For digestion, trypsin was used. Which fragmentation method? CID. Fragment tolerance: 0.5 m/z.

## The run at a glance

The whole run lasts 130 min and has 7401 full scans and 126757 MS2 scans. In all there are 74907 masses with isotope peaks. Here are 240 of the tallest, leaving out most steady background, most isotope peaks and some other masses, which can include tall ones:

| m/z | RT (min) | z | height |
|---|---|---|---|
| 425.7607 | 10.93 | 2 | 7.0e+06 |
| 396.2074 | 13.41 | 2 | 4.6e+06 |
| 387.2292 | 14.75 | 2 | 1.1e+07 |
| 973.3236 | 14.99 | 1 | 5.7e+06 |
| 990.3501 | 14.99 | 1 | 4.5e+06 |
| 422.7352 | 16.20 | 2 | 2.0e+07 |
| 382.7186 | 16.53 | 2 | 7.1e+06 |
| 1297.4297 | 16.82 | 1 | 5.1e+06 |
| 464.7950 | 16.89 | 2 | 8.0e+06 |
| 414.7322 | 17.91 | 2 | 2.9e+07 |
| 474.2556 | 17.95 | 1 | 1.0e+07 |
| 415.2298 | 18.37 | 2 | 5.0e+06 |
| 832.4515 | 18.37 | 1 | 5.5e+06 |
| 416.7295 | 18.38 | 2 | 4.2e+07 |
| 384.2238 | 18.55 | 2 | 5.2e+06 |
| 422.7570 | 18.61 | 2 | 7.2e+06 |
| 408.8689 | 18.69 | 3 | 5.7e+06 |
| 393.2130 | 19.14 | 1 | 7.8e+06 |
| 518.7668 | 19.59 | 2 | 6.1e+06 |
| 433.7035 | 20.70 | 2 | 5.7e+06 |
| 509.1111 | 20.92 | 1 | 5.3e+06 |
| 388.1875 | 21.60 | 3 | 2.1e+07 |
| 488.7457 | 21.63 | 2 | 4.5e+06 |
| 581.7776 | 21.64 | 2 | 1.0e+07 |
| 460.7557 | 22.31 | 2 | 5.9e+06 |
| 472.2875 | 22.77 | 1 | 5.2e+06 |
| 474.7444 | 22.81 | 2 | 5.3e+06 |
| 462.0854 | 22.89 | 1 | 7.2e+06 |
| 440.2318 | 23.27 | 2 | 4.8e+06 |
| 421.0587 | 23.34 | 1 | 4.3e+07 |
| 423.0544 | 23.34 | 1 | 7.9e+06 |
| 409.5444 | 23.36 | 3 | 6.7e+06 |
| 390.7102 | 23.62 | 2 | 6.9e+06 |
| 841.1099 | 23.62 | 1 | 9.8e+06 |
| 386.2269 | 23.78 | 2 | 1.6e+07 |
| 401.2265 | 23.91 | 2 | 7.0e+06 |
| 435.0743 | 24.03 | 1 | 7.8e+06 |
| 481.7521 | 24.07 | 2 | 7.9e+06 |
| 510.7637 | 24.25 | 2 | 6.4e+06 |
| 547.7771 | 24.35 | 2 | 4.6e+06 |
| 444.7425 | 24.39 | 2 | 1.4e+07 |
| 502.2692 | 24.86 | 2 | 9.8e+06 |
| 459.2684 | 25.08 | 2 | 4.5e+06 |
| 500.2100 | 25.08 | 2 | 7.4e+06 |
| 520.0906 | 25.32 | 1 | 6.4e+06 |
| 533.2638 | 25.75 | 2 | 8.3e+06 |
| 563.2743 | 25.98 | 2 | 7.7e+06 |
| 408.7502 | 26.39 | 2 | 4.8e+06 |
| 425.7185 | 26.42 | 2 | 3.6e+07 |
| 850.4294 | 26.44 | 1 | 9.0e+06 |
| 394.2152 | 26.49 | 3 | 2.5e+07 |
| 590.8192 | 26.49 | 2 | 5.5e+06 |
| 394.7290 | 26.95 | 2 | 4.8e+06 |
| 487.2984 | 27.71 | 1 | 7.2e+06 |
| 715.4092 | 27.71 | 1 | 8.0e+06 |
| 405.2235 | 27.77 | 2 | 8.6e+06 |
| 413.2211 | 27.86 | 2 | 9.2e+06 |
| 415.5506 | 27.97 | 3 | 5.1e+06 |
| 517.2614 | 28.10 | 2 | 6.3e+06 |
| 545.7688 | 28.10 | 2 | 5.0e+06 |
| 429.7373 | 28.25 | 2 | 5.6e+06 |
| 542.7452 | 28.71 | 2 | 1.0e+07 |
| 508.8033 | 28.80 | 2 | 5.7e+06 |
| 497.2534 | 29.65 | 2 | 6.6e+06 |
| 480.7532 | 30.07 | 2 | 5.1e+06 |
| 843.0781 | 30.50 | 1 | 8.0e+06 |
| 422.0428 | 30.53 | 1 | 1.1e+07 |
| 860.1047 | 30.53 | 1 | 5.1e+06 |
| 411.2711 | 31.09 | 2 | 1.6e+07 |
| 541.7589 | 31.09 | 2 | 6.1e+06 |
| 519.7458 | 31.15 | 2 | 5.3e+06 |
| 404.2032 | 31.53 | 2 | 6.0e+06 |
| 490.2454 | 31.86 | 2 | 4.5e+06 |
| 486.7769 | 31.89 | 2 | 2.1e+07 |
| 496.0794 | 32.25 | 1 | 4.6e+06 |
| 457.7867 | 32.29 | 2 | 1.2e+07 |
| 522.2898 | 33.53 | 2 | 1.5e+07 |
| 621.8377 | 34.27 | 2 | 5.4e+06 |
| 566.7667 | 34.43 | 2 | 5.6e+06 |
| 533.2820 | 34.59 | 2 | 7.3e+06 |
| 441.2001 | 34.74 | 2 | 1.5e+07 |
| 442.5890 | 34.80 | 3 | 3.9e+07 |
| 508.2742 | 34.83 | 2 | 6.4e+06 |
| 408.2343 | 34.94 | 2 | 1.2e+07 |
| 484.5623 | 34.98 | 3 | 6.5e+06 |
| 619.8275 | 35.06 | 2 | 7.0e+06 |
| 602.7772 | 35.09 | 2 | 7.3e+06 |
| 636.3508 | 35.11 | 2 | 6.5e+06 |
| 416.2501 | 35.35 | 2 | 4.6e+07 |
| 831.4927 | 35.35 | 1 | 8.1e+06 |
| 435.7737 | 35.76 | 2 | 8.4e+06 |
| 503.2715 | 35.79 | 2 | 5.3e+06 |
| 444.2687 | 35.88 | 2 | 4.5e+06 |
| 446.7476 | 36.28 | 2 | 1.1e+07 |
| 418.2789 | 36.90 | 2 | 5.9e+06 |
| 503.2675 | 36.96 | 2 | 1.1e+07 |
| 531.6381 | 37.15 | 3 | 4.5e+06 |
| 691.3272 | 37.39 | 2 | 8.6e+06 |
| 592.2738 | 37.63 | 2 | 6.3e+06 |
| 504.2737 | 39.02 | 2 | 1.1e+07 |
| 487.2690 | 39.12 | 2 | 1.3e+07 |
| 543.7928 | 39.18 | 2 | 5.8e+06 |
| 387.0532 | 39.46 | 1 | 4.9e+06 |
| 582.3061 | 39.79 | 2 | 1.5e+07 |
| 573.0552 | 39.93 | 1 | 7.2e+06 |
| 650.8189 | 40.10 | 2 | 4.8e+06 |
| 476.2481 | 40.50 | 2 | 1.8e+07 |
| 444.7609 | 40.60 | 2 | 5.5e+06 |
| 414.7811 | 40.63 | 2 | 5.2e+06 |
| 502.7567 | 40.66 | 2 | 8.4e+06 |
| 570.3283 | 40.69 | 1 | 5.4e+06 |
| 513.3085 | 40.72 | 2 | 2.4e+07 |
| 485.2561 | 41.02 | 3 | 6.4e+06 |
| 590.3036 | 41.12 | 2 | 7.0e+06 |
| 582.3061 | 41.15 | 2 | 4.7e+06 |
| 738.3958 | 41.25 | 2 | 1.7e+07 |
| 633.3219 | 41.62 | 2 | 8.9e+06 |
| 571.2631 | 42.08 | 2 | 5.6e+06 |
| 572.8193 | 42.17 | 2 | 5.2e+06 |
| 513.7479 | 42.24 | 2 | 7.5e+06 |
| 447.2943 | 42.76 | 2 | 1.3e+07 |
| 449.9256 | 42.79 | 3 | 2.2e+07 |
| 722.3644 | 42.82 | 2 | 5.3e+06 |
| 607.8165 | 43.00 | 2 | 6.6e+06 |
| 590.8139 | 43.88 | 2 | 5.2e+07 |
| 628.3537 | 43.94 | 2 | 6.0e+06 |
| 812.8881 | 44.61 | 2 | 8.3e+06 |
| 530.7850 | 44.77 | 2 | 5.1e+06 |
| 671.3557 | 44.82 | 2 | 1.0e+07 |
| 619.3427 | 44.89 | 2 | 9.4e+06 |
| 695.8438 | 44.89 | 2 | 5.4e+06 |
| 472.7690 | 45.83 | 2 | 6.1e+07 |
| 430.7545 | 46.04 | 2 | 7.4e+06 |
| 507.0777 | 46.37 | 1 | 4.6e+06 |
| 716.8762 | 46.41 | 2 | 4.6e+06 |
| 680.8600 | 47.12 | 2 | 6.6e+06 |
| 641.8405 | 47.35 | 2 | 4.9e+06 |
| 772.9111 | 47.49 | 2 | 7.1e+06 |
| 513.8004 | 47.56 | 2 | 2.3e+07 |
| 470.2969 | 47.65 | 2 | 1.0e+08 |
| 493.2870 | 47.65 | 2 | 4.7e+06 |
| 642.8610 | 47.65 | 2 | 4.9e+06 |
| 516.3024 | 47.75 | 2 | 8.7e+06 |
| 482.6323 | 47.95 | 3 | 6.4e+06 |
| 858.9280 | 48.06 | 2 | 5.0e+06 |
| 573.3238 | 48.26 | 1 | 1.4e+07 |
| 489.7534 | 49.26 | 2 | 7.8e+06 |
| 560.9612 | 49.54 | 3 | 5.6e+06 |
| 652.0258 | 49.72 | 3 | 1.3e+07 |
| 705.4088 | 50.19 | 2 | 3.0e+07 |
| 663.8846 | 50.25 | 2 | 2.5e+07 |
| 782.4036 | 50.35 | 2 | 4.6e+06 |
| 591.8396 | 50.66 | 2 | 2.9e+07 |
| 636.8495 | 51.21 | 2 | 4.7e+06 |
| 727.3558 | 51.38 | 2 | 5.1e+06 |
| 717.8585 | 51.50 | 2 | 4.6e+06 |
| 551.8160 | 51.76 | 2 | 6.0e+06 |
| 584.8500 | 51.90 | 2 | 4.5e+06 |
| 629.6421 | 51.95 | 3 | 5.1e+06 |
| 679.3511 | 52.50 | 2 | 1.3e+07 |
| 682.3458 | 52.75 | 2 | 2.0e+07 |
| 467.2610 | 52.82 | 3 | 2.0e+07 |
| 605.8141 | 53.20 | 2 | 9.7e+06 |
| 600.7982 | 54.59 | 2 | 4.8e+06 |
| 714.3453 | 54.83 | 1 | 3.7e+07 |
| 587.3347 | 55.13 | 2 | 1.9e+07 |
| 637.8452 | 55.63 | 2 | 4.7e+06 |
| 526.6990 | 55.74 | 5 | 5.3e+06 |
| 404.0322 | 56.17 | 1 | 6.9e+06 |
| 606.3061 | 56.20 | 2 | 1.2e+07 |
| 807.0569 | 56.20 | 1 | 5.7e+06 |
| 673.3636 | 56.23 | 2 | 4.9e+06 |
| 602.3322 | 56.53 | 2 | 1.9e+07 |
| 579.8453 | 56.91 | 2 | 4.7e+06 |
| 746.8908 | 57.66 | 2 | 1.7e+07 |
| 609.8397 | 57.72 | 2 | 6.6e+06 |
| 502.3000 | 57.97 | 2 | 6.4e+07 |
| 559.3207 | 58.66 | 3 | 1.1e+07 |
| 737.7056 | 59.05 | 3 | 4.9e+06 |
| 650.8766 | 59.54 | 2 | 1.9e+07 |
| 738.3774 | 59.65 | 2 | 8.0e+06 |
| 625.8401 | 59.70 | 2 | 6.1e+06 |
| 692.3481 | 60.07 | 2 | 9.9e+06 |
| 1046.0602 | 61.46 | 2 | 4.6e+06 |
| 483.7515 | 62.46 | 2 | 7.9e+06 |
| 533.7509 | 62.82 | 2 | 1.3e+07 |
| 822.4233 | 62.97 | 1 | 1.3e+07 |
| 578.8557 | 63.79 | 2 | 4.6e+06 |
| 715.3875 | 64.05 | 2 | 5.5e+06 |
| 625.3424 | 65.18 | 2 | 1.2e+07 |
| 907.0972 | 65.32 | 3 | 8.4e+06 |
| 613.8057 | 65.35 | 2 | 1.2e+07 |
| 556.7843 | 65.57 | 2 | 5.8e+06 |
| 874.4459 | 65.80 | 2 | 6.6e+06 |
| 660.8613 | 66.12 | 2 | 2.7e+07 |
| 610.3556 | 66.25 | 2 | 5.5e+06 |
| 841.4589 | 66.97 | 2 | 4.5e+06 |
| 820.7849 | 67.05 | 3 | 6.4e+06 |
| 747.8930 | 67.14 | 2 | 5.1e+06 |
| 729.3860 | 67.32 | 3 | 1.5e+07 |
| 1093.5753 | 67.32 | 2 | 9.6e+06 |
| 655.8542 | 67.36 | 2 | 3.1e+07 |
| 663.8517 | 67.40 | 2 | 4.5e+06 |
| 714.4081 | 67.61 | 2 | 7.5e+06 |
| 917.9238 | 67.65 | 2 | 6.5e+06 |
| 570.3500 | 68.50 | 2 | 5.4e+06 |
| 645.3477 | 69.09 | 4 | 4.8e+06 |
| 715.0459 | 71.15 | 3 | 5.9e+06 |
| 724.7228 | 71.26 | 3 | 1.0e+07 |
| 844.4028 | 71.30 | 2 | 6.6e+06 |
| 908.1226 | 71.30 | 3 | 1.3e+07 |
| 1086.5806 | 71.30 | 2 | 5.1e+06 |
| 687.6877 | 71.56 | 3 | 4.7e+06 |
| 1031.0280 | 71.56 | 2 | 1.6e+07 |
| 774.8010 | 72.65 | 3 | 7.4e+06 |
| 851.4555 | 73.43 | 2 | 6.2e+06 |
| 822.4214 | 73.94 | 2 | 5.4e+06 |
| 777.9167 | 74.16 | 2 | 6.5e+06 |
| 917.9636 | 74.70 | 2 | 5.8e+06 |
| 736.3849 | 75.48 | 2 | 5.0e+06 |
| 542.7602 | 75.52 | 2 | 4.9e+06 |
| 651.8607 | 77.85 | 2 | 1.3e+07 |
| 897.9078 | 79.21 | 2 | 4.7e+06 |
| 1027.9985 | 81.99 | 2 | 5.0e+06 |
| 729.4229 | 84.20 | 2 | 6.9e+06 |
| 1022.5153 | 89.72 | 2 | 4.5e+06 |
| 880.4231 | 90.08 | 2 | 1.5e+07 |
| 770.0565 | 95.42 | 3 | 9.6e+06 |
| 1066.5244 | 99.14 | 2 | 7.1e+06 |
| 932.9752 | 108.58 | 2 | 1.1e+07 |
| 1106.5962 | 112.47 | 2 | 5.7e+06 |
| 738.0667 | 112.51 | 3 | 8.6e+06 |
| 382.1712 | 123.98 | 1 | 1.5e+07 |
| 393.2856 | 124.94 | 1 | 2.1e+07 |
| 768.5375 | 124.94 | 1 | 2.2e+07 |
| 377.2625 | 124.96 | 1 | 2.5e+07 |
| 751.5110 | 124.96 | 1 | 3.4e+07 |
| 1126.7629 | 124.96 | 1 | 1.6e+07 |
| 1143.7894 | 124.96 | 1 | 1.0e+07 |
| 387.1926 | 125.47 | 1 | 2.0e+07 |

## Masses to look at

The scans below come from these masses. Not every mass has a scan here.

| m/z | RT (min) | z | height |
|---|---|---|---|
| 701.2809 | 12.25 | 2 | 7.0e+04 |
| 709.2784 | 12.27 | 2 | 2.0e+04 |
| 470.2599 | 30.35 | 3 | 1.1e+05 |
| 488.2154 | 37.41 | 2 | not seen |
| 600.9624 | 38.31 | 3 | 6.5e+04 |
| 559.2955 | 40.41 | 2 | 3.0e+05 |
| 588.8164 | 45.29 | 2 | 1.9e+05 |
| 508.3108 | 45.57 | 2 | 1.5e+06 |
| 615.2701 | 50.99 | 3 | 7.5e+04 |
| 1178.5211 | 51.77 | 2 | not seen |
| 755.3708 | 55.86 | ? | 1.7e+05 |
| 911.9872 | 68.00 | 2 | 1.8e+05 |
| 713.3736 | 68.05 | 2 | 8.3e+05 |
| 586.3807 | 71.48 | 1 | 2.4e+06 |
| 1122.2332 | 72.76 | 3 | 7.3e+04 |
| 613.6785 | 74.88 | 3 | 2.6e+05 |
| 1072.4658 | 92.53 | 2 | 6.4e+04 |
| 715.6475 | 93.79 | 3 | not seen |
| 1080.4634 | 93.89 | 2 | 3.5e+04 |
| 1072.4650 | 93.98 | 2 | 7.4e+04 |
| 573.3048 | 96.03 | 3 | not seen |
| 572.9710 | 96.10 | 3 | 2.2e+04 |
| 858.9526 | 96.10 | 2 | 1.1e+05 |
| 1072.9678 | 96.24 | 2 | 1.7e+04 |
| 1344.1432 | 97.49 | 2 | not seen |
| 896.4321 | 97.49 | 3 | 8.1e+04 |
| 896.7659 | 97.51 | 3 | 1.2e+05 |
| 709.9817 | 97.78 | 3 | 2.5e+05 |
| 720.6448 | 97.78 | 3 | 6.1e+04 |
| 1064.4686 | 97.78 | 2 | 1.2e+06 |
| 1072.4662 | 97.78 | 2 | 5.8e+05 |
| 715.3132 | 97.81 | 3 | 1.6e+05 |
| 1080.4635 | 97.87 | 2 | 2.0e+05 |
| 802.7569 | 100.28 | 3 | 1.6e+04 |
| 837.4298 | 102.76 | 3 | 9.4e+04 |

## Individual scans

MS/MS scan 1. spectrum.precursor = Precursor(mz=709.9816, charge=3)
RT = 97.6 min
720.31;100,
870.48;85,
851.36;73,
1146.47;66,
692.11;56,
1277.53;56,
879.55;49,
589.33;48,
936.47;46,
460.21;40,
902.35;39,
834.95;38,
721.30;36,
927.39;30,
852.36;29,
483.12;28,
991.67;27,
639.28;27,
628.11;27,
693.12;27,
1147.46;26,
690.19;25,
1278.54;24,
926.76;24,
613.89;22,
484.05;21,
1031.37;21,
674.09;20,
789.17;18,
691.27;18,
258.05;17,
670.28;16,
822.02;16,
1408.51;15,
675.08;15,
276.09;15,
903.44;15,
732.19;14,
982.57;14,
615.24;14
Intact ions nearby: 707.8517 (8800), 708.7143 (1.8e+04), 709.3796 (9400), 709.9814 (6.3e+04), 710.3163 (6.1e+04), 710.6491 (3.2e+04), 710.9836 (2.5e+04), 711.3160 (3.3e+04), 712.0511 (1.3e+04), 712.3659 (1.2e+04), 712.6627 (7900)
Matched peaks: y2+ (276.09), y4+ (460.21), y5+ (589.33), y6+ (720.31), y7+ (851.36), y10++ (613.89), y11++ (670.28), y14++ (822.02), y15++ (879.55), b3+ (258.05), b7+ (732.19), b8+ (789.17), b9+ (902.35), b10+ (1031.37), b11+ (1146.47), b12+ (1277.53), b12++ (639.28), b13+ (1408.51), b15++ (834.95), b16++ (870.48), b18++ (991.67), b17++ or y16-H2O++ (926.76), b18-H2O++ or y8+ (982.57), y6+ isotope (721.30), y7+ isotope (852.36), b9+ isotope (903.44), b11+ isotope (1147.46), b12+ isotope (1278.54)
Leading candidate: SGLIDDMGIEDMMMEALEK
Confidence: very strong
Also possible: none

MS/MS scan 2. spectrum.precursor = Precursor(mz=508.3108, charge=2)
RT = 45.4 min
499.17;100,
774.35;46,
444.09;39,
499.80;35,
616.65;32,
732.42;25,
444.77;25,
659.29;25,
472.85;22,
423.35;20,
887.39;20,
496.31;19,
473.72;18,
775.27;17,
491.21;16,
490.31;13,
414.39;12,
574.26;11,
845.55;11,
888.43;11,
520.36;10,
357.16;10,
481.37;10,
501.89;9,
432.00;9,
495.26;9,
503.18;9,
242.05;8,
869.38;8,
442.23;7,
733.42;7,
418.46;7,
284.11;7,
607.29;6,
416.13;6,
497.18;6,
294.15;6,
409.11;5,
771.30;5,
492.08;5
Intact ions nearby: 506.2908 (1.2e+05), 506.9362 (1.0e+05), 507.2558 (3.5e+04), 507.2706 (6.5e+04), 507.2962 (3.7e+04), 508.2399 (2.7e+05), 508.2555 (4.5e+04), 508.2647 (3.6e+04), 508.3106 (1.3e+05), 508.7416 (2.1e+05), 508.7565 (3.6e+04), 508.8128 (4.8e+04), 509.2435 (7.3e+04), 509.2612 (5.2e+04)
Matched peaks: y4+ (432.00), y5+ (503.18), y6+ (574.26), y8+ (732.42), y9+ (845.55), y9++ (423.35), b3+ (284.11), b5+ (442.23), b10+ (869.38), b6-H2O+ (495.26), precursor-H2O++ (499.17), y8+ isotope (733.42)
Leading candidate: GLLGTAATIAK
Confidence: very strong
Also possible: none

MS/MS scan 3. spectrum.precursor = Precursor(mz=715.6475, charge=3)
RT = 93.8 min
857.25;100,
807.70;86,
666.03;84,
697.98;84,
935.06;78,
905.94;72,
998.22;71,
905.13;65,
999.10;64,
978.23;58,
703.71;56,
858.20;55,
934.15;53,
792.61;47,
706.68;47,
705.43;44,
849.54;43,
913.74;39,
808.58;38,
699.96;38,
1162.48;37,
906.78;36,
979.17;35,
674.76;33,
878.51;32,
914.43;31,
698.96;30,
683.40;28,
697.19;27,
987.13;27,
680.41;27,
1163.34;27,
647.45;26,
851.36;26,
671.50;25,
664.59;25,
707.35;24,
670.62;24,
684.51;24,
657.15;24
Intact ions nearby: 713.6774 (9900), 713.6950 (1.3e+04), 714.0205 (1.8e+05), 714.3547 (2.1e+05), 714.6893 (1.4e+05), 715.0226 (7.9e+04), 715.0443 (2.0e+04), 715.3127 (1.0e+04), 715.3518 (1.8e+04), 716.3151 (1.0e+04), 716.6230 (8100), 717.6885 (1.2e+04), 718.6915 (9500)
Matched peaks: y7+ (851.36), y11++ (670.62), b11+ (1162.48), b12++ (647.45), b16++ (878.51), b17++ (935.06), b11+ isotope (1163.34)
Leading candidate: SGLIDDM(+15.99)GIEDMMMEALEK with an M+1 precursor
Confidence: very weak
Also possible: SGLIDDMGIEDM(+15.99)MMEALEK with an M+1 precursor, very weak
Too few site-determining ions to place the modification firmly.

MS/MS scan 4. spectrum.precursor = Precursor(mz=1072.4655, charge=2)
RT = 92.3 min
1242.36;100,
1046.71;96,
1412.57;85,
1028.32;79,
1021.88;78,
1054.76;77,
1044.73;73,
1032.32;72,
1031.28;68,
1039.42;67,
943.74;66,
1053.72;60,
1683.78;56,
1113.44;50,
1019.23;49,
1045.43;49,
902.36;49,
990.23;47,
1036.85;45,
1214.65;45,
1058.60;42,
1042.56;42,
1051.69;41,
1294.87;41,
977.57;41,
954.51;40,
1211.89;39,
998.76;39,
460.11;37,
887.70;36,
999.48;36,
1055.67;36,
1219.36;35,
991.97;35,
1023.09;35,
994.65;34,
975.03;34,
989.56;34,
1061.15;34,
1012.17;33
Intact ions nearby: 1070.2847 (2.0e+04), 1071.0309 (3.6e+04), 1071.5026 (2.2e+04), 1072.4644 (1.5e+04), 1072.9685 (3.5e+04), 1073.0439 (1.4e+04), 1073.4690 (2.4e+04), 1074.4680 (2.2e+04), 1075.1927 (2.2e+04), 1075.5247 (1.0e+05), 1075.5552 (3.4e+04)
Matched peaks: y4+ (460.11), y9+ (1113.44), y10+ (1242.36), y12+ (1412.57), b9+ (902.36), b10+ (1031.28)
Leading candidate: SGLIDDMGIEDMM(+15.99)MEALEK
Confidence: weak
Also possible: SGLIDDMGIEDM(+15.99)MMEALEK, very weak; SGLIDDMGIEDMMM(+15.99)EALEK, very weak
Too few site-determining ions to place the modification firmly.

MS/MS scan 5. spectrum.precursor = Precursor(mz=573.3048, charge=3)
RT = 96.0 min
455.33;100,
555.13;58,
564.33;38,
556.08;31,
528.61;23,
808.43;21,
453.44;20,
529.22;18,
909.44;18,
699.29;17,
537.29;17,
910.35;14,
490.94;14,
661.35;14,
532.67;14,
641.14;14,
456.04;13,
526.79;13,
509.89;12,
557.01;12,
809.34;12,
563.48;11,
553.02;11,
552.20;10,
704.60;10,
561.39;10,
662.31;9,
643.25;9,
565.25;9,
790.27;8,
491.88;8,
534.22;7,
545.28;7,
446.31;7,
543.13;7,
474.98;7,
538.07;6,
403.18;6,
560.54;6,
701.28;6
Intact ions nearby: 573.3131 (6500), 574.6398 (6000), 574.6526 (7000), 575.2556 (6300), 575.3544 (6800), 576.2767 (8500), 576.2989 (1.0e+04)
Matched peaks: y4+ (552.20), y5+ (699.29), y7+ (909.44), y7++ (455.33), y8++ (528.61), b6+ (661.35), b7+ (808.43), b8++ (453.44), b9++ (509.89), b11++ (641.14), y4-H2O+ (534.22), y7-H2O++ (446.31)
Leading candidate: VFDSVLFPIFDYVR with an M+1 precursor
Confidence: strong
Also possible: none

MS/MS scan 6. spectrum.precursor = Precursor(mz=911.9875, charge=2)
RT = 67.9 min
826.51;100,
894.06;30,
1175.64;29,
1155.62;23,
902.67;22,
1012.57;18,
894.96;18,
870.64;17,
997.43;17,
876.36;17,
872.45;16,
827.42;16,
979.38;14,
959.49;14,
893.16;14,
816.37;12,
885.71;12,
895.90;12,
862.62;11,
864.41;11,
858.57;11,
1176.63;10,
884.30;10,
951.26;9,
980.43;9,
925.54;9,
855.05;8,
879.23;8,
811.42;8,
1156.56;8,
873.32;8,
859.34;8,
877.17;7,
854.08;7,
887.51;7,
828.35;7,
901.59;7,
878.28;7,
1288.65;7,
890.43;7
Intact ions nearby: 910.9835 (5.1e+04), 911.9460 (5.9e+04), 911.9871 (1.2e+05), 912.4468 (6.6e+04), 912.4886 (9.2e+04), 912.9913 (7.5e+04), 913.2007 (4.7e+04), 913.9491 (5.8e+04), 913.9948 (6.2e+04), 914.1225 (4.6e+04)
Matched peaks: y8+ (826.51), y9+ (925.54), y10+ (1012.57), y11+ (1175.64), y12+ (1288.65), b7+ (811.42), b9+ (997.43), b9-H2O+ (979.38), y8+ isotope (827.42), y11+ isotope (1176.63)
Leading candidate: YEGGQIYSVPLGGTILR
Confidence: strong
Also possible: none

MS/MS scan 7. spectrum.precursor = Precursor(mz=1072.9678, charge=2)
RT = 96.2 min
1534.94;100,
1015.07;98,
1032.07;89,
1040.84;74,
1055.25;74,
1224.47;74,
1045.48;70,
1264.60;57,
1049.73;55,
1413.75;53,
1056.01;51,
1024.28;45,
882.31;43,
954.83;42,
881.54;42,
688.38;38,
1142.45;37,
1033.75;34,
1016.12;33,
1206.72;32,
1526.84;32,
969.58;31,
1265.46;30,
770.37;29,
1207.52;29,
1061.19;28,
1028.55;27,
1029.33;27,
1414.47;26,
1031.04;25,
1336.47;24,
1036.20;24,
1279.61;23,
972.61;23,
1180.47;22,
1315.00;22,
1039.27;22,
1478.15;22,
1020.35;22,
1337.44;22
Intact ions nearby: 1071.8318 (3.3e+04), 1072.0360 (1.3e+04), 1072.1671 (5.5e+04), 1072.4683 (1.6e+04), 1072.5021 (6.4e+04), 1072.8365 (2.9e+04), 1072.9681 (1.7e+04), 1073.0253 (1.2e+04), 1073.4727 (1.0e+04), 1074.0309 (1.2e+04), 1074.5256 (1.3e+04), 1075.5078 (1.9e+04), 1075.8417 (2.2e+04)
Matched peaks: nothing assigned
Leading candidate: SGLIDDMGIEDM(+15.99)MMEALEK with an M+1 precursor
Confidence: very weak
Also possible: SGLIDDMGIEDMM(+15.99)MEALEK with an M+1 precursor, very weak; SGLIDDMGIEDMMM(+15.99)EALEK with an M+1 precursor, very weak
Too few site-determining ions to place the modification firmly.

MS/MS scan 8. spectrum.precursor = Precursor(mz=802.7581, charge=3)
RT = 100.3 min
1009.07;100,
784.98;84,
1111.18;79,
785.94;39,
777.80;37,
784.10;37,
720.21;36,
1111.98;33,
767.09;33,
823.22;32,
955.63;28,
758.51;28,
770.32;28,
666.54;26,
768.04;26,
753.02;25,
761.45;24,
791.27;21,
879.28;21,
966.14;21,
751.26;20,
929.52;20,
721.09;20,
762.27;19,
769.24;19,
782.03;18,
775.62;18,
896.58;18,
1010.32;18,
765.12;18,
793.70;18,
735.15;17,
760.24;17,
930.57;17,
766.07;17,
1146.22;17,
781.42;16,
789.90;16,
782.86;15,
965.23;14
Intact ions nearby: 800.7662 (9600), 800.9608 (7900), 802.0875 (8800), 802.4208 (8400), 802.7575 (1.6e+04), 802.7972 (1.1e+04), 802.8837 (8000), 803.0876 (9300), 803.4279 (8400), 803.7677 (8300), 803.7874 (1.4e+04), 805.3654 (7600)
Matched peaks: y7+ (770.32), y12++ (666.54), y14++ (758.51), y16++ (879.28), y17++ (929.52), y18++ (965.23), y22++ (1146.22), b8+ (761.45)
Leading candidate: LAGFSATLQAIVSFVENSGDHIK with an M+2 precursor
Confidence: moderate
Also possible: none

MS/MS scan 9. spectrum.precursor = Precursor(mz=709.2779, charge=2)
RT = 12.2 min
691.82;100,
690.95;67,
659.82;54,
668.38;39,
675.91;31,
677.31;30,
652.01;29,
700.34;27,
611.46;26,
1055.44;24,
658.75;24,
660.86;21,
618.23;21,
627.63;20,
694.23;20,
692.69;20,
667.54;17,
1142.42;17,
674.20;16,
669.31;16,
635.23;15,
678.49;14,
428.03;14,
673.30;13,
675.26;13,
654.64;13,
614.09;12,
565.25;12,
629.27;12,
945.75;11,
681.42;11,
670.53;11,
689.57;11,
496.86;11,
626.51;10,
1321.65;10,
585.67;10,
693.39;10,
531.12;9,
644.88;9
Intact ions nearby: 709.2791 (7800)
Matched peaks: y6+ (565.25), y7+ (693.39), y10+ (1055.44), y11+ (1142.42), precursor-H2O++ (700.34)
Leading candidate: M(+15.99)QSTC(+57.02)TQC(+57.02)GGSGK
Confidence: strong
Also possible: none

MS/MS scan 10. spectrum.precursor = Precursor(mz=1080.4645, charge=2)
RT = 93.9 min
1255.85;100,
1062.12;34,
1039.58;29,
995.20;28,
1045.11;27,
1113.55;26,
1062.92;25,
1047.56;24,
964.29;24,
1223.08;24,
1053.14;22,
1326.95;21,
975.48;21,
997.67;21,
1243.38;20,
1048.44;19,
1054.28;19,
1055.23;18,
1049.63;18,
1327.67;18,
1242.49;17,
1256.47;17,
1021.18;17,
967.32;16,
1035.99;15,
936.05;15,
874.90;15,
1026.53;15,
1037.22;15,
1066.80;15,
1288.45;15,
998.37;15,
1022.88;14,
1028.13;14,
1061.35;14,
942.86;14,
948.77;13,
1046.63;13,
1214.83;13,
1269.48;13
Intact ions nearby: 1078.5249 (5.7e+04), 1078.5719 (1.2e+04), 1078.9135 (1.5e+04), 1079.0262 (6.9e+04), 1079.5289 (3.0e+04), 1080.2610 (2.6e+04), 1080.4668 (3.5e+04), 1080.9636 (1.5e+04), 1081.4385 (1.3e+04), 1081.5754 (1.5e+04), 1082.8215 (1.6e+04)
Matched peaks: y8+ (998.37), y9+ (1113.55), y10+ (1242.49), b10+ (1047.56), b10+ isotope (1048.44)
Leading candidate: SGLIDDM(+15.99)GIEDMM(+15.99)MEALEK
Confidence: very weak
Also possible: SGLIDDM(+15.99)GIEDMMM(+15.99)EALEK, very weak; SGLIDDM(+15.99)GIEDM(+15.99)MMEALEK, very weak
Too few site-determining ions to place the modification firmly.

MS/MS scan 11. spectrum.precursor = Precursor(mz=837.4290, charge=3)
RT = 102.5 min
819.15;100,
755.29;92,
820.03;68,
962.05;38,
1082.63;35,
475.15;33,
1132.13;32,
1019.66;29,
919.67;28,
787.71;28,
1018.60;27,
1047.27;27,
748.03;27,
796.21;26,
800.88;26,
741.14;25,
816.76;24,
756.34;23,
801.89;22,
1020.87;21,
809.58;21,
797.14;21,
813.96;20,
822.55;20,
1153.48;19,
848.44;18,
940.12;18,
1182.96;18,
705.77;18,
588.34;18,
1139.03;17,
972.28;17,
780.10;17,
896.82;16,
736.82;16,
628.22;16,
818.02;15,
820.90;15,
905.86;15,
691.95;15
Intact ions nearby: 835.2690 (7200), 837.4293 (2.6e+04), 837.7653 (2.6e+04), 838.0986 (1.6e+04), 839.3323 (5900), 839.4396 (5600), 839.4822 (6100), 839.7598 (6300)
Matched peaks: y5+ (475.15), y6+ (588.34), y8+ (848.44), y9+ (919.67), y11+ (1153.48), y21++ (1019.66), b9+ (819.15), b17++ (796.21), b20++ (962.05), b21++ (1018.60), b22++ (1047.27), b23++ (1082.63), b24++ (1139.03), b25++ (1182.96), b9+ isotope (820.03)
Leading candidate: NAESAGDSSPVALSAFSAFLLGAISK
Confidence: strong
Also possible: none

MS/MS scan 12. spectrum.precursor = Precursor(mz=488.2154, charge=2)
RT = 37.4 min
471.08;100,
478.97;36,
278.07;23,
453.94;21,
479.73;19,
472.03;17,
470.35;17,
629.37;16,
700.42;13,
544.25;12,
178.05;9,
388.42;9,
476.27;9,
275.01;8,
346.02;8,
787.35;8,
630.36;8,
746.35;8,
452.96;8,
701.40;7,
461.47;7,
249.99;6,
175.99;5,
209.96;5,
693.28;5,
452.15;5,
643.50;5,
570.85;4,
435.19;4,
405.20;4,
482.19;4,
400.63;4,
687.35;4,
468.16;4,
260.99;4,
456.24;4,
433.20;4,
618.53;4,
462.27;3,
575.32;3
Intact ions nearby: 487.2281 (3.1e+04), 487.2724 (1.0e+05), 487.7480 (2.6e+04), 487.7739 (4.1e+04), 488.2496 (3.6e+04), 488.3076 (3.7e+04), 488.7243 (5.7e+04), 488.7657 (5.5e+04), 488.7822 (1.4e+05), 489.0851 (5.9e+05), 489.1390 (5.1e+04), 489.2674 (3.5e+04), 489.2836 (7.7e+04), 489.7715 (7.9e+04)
Matched peaks: nothing assigned
Leading candidate: no reliable match

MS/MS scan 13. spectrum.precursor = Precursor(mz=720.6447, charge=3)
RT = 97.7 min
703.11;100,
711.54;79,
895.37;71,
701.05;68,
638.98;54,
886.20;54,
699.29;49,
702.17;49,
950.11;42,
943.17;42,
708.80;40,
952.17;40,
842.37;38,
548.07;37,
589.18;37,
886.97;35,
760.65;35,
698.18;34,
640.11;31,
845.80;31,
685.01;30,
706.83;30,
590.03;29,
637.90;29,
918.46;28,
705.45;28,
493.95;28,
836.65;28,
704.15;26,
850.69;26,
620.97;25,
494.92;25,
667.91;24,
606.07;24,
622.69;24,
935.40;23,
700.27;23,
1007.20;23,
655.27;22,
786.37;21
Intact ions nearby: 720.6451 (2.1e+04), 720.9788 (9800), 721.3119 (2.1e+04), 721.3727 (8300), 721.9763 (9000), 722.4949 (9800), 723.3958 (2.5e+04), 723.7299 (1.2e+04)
Against scan 1, the neutral mass is about 31.99 Da heavier. Shared peaks include that scan's y5+. Moved by the same mass, divided by the ion's charge: that scan's b12++ to 655.27, b15++ to 850.69, y15++ to 895.37.
Matched peaks: y5+ (589.18), y12++ (706.83), y15++ (895.37), y16++ (952.17), b9+ (918.46), b12++ (655.27), b14++ (786.37), b15++ (850.69), b17++ (943.17)
Leading candidate: SGLIDDM(+15.99)GIEDM(+15.99)MMEALEK
Confidence: moderate
Also possible: SGLIDDM(+15.99)GIEDMM(+15.99)MEALEK, very weak
Too few site-determining ions to place the modification firmly.

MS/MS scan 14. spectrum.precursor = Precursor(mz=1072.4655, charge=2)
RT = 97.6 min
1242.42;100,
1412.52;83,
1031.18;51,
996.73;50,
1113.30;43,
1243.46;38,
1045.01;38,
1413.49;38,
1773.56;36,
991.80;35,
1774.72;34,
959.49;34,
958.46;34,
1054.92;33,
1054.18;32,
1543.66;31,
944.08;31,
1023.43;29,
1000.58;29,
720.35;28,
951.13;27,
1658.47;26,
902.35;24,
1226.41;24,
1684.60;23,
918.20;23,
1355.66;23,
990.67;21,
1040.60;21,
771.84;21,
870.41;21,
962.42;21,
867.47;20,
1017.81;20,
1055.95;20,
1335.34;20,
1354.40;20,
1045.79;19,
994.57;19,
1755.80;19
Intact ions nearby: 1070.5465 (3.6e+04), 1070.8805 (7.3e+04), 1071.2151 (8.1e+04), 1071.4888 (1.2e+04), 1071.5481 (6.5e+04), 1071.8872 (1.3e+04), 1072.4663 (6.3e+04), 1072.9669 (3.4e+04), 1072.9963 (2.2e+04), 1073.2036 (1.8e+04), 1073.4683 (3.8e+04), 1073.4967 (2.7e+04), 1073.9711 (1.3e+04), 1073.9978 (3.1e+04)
Compared with scan 1, this peptide measures about 15.99 Da heavier. Shared peaks include that scan's b9+, b10+ and y6+. Shifted by that mass: that scan's y7+ to 867.47.
Matched peaks: y6+ (720.35), y7+ (867.47), y9+ (1113.30), y10+ (1242.42), y11+ (1355.66), y12+ (1412.52), y13+ (1543.66), y14+ (1658.47), y15+ (1773.56), y16++ (944.08), y17++ (1000.58), b9+ (902.35), b10+ (1031.18), b15+ (1684.60), b16+ (1755.80), y10+ isotope (1243.46), y12+ isotope (1413.49), y15+ isotope (1774.72)
Leading candidate: SGLIDDMGIEDMM(+15.99)MEALEK
Confidence: strong
Also possible: SGLIDDMGIEDM(+15.99)MMEALEK, very weak
Too few site-determining ions to place the modification firmly.

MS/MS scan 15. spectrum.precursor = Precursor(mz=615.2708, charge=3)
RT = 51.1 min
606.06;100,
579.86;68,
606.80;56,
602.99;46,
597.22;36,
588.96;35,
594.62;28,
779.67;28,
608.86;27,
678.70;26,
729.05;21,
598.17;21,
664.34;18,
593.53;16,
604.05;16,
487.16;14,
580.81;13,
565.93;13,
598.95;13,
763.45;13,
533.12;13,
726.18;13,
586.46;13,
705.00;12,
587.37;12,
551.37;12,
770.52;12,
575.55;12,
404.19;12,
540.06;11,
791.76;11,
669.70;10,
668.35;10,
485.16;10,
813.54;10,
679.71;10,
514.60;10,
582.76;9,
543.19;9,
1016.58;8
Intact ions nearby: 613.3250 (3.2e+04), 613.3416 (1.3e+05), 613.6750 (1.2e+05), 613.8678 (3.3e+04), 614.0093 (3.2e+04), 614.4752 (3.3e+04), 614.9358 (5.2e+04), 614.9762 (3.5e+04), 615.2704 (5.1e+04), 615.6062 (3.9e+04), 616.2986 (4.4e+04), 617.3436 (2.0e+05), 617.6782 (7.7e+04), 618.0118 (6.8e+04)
Matched peaks: y3+ (485.16), y11++ (678.70), y13++ (779.67), b6+ (588.96), b7+ (726.18), b10++ (543.19), b11++ (593.53), precursor-H2O+++ (608.86)
Leading candidate: DGLMATHDEDTATYFR with an M+1 precursor
Confidence: very strong
Also possible: none

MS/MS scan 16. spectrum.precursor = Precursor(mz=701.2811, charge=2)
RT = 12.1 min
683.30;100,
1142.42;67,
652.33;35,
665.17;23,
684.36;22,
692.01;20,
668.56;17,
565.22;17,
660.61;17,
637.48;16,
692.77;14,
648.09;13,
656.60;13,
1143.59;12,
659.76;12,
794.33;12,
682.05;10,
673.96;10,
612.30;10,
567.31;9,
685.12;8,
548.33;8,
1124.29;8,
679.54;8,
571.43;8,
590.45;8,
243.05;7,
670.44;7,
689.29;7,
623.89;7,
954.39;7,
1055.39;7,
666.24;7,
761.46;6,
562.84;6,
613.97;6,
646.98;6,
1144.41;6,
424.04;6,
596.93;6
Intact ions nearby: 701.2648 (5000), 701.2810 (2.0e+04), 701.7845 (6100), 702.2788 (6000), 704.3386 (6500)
Compared with scan 9, the neutral mass is about 15.99 Da lighter. Shared peaks include that scan's y6+, y10+ and y11+.
Matched peaks: y6+ (565.22), y8+ (794.33), y9+ (954.39), y10+ (1055.39), y11+ (1142.42), y11-H2O++ (562.84), b2-NH3+ (243.05), y11+ isotope (1143.59)
Leading candidate: MQSTC(+57.02)TQC(+57.02)GGSGK
Confidence: strong
Also possible: none

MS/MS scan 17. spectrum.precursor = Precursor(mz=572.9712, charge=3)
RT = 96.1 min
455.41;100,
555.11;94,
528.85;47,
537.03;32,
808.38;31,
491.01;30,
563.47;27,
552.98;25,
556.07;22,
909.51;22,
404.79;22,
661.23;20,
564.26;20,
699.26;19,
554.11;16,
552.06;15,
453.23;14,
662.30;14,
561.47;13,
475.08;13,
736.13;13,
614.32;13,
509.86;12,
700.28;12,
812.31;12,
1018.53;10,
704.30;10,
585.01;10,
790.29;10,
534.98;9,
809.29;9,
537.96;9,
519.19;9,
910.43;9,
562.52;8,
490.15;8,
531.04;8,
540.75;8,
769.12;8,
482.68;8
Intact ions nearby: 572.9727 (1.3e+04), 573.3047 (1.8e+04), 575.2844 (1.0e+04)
Matched peaks: y4+ (552.06), y5+ (699.26), y6+ (812.31), y7+ (909.51), y7++ (455.41), y8++ (528.85), y12++ (736.13), b6+ (661.23), b7+ (808.38), b7++ (404.79), b8++ (453.23), b9+ (1018.53), b9++ (509.86), b7-H2O+ (790.29), y7+ isotope (910.43)
Leading candidate: VFDSVLFPIFDYVR
Confidence: very strong
Also possible: none

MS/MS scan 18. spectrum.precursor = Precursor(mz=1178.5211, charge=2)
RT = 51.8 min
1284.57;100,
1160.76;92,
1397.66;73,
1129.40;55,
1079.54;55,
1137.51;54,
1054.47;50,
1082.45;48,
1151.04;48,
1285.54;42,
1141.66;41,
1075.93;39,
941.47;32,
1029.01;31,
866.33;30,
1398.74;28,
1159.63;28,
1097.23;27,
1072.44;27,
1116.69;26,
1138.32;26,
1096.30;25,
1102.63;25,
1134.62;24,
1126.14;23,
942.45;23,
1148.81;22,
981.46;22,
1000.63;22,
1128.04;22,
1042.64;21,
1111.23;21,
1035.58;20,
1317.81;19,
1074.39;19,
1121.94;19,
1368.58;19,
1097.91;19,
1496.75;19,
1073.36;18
Matched peaks: y8+ (866.33), y9+ (981.46), y10+ (1082.45), y12+ (1284.57), y13+ (1397.66), y14+ (1496.75), y19++ (1000.63), y21++ (1079.54), b11+ (1072.44), b12+ (1159.63), b10-H2O+ (941.47), b10-H2O+ isotope (942.45), b11+ isotope (1073.36), y12+ isotope (1285.54), y13+ isotope (1398.74)
Leading candidate: VVGTGEGMEVISDTDTDTDTDAK
Confidence: strong
Also possible: none

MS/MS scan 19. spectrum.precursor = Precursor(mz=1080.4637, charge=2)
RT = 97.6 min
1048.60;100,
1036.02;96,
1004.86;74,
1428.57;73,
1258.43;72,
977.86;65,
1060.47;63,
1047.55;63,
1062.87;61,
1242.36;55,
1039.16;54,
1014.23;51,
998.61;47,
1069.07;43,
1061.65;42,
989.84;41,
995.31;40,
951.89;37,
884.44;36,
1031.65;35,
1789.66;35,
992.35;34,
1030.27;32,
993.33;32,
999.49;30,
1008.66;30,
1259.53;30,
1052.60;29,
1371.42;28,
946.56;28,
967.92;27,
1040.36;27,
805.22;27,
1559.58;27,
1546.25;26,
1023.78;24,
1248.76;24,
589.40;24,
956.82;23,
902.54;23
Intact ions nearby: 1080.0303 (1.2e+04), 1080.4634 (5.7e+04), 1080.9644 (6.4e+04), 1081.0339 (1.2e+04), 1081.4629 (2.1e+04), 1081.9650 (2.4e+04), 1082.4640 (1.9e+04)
Compared with scan 14, the neutral mass is about 16.00 Da heavier. Shared peaks include that scan's b9+. Moved by the same mass: scan 14's y10+ to 1258.43, y11+ to 1371.42, y12+ to 1428.57, y13+ to 1559.58, y15+ to 1789.66.
Matched peaks: y5+ (589.40), y10+ (1258.43), y11+ (1371.42), y12+ (1428.57), y13+ (1559.58), y15+ (1789.66), y16++ (951.89), y17++ (1008.66), b9+ (902.54), y10+ isotope (1259.53)
Leading candidate: SGLIDDMGIEDMM(+15.99)M(+15.99)EALEK
Confidence: weak
Also possible: SGLIDDMGIEDM(+15.99)M(+15.99)MEALEK, very weak; SGLIDDMGIEDM(+15.99)MM(+15.99)EALEK, very weak
Too few site-determining ions to place the modification firmly.

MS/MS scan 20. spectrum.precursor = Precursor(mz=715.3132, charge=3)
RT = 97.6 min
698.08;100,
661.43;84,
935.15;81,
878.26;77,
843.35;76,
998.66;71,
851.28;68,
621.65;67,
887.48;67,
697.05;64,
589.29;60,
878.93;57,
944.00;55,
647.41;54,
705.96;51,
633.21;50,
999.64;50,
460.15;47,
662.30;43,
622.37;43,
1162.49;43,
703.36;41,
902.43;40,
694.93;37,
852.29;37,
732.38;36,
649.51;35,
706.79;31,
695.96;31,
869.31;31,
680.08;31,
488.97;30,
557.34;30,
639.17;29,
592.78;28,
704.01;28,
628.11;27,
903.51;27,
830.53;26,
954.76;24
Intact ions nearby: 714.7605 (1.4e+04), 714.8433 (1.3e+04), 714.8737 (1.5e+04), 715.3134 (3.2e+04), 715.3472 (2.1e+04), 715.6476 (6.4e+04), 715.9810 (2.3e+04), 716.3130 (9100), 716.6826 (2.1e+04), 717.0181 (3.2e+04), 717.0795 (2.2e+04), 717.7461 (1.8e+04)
Against scan 1, the neutral mass is about 15.99 Da heavier. Shared peaks include that scan's b7+, b9+, y4+, y5+ and y7+. Shifted by that mass, divided by the ion's charge: scan 1's b12++ to 647.41, b16++ to 878.26, y10++ to 621.65, y15++ to 887.48.
Matched peaks: y4+ (460.15), y5+ (589.29), y7+ (851.28), y9++ (557.34), y10++ (621.65), y15++ (887.48), y16++ (944.00), b7+ (732.38), b9+ (902.43), b12++ (647.41), b16++ (878.26), b17++ (935.15), b13-H2O++ (704.01), y7+ isotope (852.29), b9+ isotope (903.51)
Leading candidate: SGLIDDMGIEDM(+15.99)MMEALEK
Confidence: moderate
Also possible: SGLIDDMGIEDMM(+15.99)MEALEK, very weak
Too few site-determining ions to place the modification firmly.

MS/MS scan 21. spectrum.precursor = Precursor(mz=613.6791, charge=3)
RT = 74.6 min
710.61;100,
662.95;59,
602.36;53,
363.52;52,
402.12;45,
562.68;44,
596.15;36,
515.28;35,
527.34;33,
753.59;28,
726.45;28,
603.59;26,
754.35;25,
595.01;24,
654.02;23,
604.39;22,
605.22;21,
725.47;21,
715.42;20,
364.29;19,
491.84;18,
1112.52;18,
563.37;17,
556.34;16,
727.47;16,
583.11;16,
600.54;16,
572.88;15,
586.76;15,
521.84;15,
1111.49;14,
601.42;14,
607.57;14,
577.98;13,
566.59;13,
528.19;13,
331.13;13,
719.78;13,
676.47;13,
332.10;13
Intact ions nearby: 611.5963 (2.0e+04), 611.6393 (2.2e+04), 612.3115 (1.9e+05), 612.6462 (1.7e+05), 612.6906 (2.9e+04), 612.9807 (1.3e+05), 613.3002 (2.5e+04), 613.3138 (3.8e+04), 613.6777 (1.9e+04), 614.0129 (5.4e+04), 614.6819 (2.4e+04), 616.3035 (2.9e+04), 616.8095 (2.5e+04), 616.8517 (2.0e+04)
Matched peaks: y4+ (402.12), y5+ (515.28), y6+ (602.36), y7+ (715.42), b11++ (491.84), b12++ (527.34), b13++ (562.68), b15++ (662.95), b16++ (719.78), b15-H2O++ (654.02), b16-H2O++ (710.61)
Leading candidate: LGGAASPSELVAALSLPASK
Confidence: weak
Also possible: none

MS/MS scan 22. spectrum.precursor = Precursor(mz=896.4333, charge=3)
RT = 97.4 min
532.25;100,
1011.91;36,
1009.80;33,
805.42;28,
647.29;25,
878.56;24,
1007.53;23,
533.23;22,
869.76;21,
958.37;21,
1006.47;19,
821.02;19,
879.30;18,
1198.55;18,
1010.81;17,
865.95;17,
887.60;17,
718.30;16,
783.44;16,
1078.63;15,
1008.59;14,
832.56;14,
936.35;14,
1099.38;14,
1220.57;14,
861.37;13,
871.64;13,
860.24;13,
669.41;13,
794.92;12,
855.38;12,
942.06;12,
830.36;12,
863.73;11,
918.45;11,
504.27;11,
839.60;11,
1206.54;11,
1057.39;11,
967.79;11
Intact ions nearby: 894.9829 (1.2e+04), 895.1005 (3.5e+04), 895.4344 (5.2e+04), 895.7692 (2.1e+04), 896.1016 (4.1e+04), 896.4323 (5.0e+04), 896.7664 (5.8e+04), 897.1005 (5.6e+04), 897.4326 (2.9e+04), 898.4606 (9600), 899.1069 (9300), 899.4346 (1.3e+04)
Matched peaks: y4+ (532.25), y5+ (647.29), y6+ (718.30), y7+ (805.42), y14++ (794.92), b9+ (936.35), b10+ (1099.38), b11+ (1198.55), b17++ (942.06), b20++ (1078.63), b5-H2O+ (504.27), b9-H2O+ (918.45), b19-H2O++ (1011.91), y4+ isotope (533.23)
Leading candidate: DGFTTLDSVYVQLENLSSADPPYR
Confidence: strong
Also possible: none

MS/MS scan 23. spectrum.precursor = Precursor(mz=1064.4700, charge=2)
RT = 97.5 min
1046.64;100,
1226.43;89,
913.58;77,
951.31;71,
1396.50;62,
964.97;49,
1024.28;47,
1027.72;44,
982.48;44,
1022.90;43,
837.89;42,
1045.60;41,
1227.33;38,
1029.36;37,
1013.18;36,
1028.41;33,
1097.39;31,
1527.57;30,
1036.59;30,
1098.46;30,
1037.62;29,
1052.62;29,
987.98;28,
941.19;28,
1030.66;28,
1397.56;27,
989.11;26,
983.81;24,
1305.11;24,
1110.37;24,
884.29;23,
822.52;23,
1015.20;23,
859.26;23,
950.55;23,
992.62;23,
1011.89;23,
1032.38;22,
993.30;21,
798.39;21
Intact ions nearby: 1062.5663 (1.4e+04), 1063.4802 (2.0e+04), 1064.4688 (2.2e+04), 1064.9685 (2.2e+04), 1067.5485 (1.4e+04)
Relative to scan 14, the neutral mass is about 15.99 Da lighter. Shifted by that mass, divided by the ion's charge: that scan's y9+ to 1097.39, y10+ to 1226.43, y12+ to 1396.50, y13+ to 1527.57, y17++ to 992.62.
Matched peaks: y8+ (982.48), y9+ (1097.39), y10+ (1226.43), y12+ (1396.50), y13+ (1527.57), y17++ (992.62), y18-H2O++ (1011.89), b9-H2O+ (884.29), y10+ isotope (1227.33), y12+ isotope (1397.56)
Leading candidate: SGLIDDMGIEDMMMEALEK
Confidence: strong
Also possible: none

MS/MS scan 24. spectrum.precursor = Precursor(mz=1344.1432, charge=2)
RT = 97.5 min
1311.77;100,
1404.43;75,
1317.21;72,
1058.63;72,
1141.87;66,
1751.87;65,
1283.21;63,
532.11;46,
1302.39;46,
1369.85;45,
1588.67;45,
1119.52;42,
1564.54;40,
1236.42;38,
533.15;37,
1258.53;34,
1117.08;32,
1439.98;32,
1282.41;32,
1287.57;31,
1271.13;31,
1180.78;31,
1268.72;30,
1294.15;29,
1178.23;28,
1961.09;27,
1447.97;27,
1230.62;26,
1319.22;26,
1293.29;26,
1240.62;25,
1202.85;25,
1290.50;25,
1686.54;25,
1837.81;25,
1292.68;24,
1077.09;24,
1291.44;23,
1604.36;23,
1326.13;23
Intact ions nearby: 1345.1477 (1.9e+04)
Matched peaks: y4+ (532.11), y10+ (1119.52), y14+ (1588.67), y15+ (1751.87), y22++ (1258.53), y11-H2O+ (1230.62)
Leading candidate: DGFTTLDSVYVQLENLSSADPPYR
Confidence: strong
Also possible: none

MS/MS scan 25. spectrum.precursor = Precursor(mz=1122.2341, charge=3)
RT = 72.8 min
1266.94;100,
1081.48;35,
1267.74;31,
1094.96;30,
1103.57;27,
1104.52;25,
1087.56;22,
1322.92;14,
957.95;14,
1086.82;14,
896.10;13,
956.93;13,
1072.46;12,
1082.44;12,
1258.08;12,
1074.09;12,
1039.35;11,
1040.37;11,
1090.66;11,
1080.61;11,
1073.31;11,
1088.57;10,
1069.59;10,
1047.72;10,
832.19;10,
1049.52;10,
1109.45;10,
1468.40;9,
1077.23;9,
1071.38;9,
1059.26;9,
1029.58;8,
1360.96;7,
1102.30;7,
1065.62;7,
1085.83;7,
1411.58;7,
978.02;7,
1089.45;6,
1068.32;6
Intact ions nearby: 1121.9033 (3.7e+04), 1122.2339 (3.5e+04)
Matched peaks: y26++ (1266.94), y29++ (1468.40), b7+ (832.19)
Leading candidate: IDTVDC(+57.02)QPSGPQGGVLVFVSGTITTGPGEHPLK with an M+1 precursor
Confidence: weak
Also possible: none

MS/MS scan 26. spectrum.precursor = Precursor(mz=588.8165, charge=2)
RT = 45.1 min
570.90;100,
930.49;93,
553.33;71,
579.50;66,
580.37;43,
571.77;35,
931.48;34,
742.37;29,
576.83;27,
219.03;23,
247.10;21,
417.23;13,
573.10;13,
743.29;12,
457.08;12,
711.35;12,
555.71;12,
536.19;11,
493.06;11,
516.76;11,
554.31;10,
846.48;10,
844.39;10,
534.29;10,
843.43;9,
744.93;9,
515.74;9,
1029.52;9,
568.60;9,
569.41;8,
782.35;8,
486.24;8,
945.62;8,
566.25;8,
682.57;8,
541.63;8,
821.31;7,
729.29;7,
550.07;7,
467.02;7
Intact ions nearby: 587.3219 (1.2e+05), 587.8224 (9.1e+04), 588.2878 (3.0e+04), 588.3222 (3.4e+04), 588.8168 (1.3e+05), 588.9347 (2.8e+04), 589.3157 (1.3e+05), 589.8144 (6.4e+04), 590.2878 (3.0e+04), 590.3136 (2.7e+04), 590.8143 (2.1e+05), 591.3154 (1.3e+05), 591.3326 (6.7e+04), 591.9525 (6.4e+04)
Matched peaks: y7+ (843.43), y8+ (930.49), y9+ (1029.52), y9++ (515.74), b2+ (247.10), a2+ (219.03), y3+ or b4-H2O+ (417.23), y6+ or b7-H2O+ (742.37), precursor-H2O++ (579.50), y8+ isotope (931.48)
Leading candidate: FVSTPEVLER
Confidence: very strong
Also possible: none

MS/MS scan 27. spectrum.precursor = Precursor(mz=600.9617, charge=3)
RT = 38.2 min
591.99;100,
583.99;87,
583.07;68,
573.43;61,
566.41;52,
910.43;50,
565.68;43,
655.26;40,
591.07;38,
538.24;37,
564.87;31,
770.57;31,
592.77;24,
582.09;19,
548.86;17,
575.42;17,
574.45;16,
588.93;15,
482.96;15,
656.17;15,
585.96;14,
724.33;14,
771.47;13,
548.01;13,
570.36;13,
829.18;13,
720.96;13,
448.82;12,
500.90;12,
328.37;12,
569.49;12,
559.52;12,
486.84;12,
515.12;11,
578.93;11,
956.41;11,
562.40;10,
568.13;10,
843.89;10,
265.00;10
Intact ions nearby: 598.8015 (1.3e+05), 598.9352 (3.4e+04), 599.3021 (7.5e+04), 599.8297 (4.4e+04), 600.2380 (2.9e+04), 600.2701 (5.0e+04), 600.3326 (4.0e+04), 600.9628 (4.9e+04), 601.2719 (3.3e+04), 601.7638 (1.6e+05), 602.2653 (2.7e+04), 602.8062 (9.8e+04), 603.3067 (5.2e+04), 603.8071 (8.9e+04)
Matched peaks: y6+ (655.26), y6++ (328.37), y12++ (582.09), y16++ (770.57), y17++ (843.89), b11++ (538.24), b12++ (573.43), y6+ isotope (656.17)
Leading candidate: IFAAHPPTPAAAPATDDH with an M+1 precursor
Confidence: moderate
Also possible: none

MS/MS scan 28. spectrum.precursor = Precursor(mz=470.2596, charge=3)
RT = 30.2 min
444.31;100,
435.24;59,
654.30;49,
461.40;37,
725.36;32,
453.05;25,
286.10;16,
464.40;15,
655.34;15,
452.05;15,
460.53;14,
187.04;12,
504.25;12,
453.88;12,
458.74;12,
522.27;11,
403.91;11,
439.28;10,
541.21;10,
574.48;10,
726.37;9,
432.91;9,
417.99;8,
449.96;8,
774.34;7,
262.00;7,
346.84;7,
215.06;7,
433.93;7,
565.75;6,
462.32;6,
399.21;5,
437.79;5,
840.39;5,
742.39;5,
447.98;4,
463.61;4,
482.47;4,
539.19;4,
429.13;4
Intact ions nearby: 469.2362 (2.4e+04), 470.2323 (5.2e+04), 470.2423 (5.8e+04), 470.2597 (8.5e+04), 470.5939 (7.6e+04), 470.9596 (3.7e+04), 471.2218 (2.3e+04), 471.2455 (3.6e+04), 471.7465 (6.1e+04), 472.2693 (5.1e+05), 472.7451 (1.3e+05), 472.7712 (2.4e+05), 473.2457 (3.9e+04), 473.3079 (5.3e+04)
Matched peaks: y4+ (504.25), y7+ (774.34), y8++ (444.31), b4+ (522.27), b6++ (346.84), b7++ (403.91), b8++ (453.05), b10++ (574.48), y8-H2O++ (435.24), precursor-H2O+++ (464.40)
Leading candidate: RIDHLGNVIESR
Confidence: very strong
Also possible: none

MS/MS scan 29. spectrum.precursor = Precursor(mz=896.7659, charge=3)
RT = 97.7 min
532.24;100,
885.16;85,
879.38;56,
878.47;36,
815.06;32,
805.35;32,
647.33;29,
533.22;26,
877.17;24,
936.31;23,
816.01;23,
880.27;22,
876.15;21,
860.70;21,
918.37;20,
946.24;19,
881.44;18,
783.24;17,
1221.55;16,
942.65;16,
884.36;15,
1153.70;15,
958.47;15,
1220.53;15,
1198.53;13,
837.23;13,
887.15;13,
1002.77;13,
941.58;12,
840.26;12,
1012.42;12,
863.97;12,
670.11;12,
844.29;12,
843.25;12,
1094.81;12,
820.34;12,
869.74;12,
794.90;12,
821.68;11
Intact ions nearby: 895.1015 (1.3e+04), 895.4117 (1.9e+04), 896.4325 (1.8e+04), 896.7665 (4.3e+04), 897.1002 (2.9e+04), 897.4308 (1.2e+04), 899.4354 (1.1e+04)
Matched peaks: y4+ (532.24), y5+ (647.33), y7+ (805.35), y14++ (794.90), b8+ (837.23), b9+ (936.31), b11+ (1198.53), b9-H2O+ (918.37), y4+ isotope (533.22)
Leading candidate: DGFTTLDSVYVQLENLSSADPPYR with an M+1 precursor
Confidence: strong
Also possible: none

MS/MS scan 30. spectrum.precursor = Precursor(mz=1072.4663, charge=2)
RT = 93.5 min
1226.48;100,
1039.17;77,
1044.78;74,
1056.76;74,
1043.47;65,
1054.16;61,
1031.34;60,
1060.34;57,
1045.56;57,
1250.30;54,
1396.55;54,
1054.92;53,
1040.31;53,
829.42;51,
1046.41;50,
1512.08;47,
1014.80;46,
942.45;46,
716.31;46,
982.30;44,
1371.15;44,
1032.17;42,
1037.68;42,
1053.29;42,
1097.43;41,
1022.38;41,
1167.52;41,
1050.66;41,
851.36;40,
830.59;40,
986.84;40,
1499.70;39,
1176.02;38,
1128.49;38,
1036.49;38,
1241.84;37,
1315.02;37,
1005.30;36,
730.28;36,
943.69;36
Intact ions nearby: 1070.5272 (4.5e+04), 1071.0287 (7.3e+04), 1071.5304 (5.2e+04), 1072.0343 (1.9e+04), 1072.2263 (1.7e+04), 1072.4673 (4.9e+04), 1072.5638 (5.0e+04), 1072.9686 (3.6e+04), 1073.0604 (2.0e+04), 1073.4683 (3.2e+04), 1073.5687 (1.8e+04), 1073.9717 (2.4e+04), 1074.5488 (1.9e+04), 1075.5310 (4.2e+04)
Relative to scan 23, this peptide measures about 15.99 Da heavier. The peaks in common include that scan's y8+, y9+, y10+ and y12+.
Matched peaks: y7+ (851.36), y8+ (982.30), y9+ (1097.43), y10+ (1226.48), y12+ (1396.55), b7-H2O+ (730.28)
Leading candidate: SGLIDDM(+15.99)GIEDMMMEALEK
Confidence: strong
Also possible: none

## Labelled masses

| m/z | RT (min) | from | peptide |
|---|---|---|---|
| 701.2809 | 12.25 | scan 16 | MQSTC(+57.02)TQC(+57.02)GGSGK |
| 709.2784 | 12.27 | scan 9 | M(+15.99)QSTC(+57.02)TQC(+57.02)GGSGK |
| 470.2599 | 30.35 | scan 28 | RIDHLGNVIESR |
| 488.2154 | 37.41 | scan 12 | unassigned |
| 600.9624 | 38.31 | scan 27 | IFAAHPPTPAAAPATDDH with an M+1 precursor (uncertain) |
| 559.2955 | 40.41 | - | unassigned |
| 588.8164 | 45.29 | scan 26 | FVSTPEVLER |
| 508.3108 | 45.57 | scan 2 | GLLGTAATIAK |
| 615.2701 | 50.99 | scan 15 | DGLMATHDEDTATYFR with an M+1 precursor |
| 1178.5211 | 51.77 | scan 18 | VVGTGEGMEVISDTDTDTDTDAK |
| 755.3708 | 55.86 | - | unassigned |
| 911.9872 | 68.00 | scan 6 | YEGGQIYSVPLGGTILR |
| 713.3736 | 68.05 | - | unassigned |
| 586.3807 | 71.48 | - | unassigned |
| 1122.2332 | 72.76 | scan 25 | IDTVDC(+57.02)QPSGPQGGVLVFVSGTITTGPGEHPLK with an M+1 precursor (uncertain) |
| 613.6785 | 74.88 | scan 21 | LGGAASPSELVAALSLPASK (uncertain) |
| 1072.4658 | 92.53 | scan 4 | SGLIDDMGIEDMM(+15.99)MEALEK (site uncertain) |
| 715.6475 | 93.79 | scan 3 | SGLIDDM(+15.99)GIEDMMMEALEK with an M+1 precursor (only a guess) |
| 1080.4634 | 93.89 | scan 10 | SGLIDDM(+15.99)GIEDMM(+15.99)MEALEK (only a guess) |
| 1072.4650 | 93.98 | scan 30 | SGLIDDM(+15.99)GIEDMMMEALEK |
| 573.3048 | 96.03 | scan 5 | VFDSVLFPIFDYVR with an M+1 precursor |
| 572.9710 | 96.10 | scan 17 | VFDSVLFPIFDYVR |
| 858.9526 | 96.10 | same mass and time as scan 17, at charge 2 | VFDSVLFPIFDYVR |
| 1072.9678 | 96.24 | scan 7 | SGLIDDMGIEDM(+15.99)MMEALEK with an M+1 precursor (only a guess) |
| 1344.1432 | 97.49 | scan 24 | DGFTTLDSVYVQLENLSSADPPYR |
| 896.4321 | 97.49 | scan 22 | DGFTTLDSVYVQLENLSSADPPYR |
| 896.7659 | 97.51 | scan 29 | DGFTTLDSVYVQLENLSSADPPYR with an M+1 precursor |
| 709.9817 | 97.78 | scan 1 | SGLIDDMGIEDMMMEALEK |
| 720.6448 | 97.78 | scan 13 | SGLIDDM(+15.99)GIEDM(+15.99)MMEALEK (site uncertain) |
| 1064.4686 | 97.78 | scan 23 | SGLIDDMGIEDMMMEALEK |
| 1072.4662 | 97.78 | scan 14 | SGLIDDMGIEDMM(+15.99)MEALEK (site uncertain) |
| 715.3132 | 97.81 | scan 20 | SGLIDDMGIEDM(+15.99)MMEALEK (site uncertain) |
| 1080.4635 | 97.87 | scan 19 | SGLIDDMGIEDMM(+15.99)M(+15.99)EALEK (site uncertain) |
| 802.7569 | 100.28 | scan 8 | LAGFSATLQAIVSFVENSGDHIK with an M+2 precursor (uncertain) |
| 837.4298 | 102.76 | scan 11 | NAESAGDSSPVALSAFSAFLLGAISK |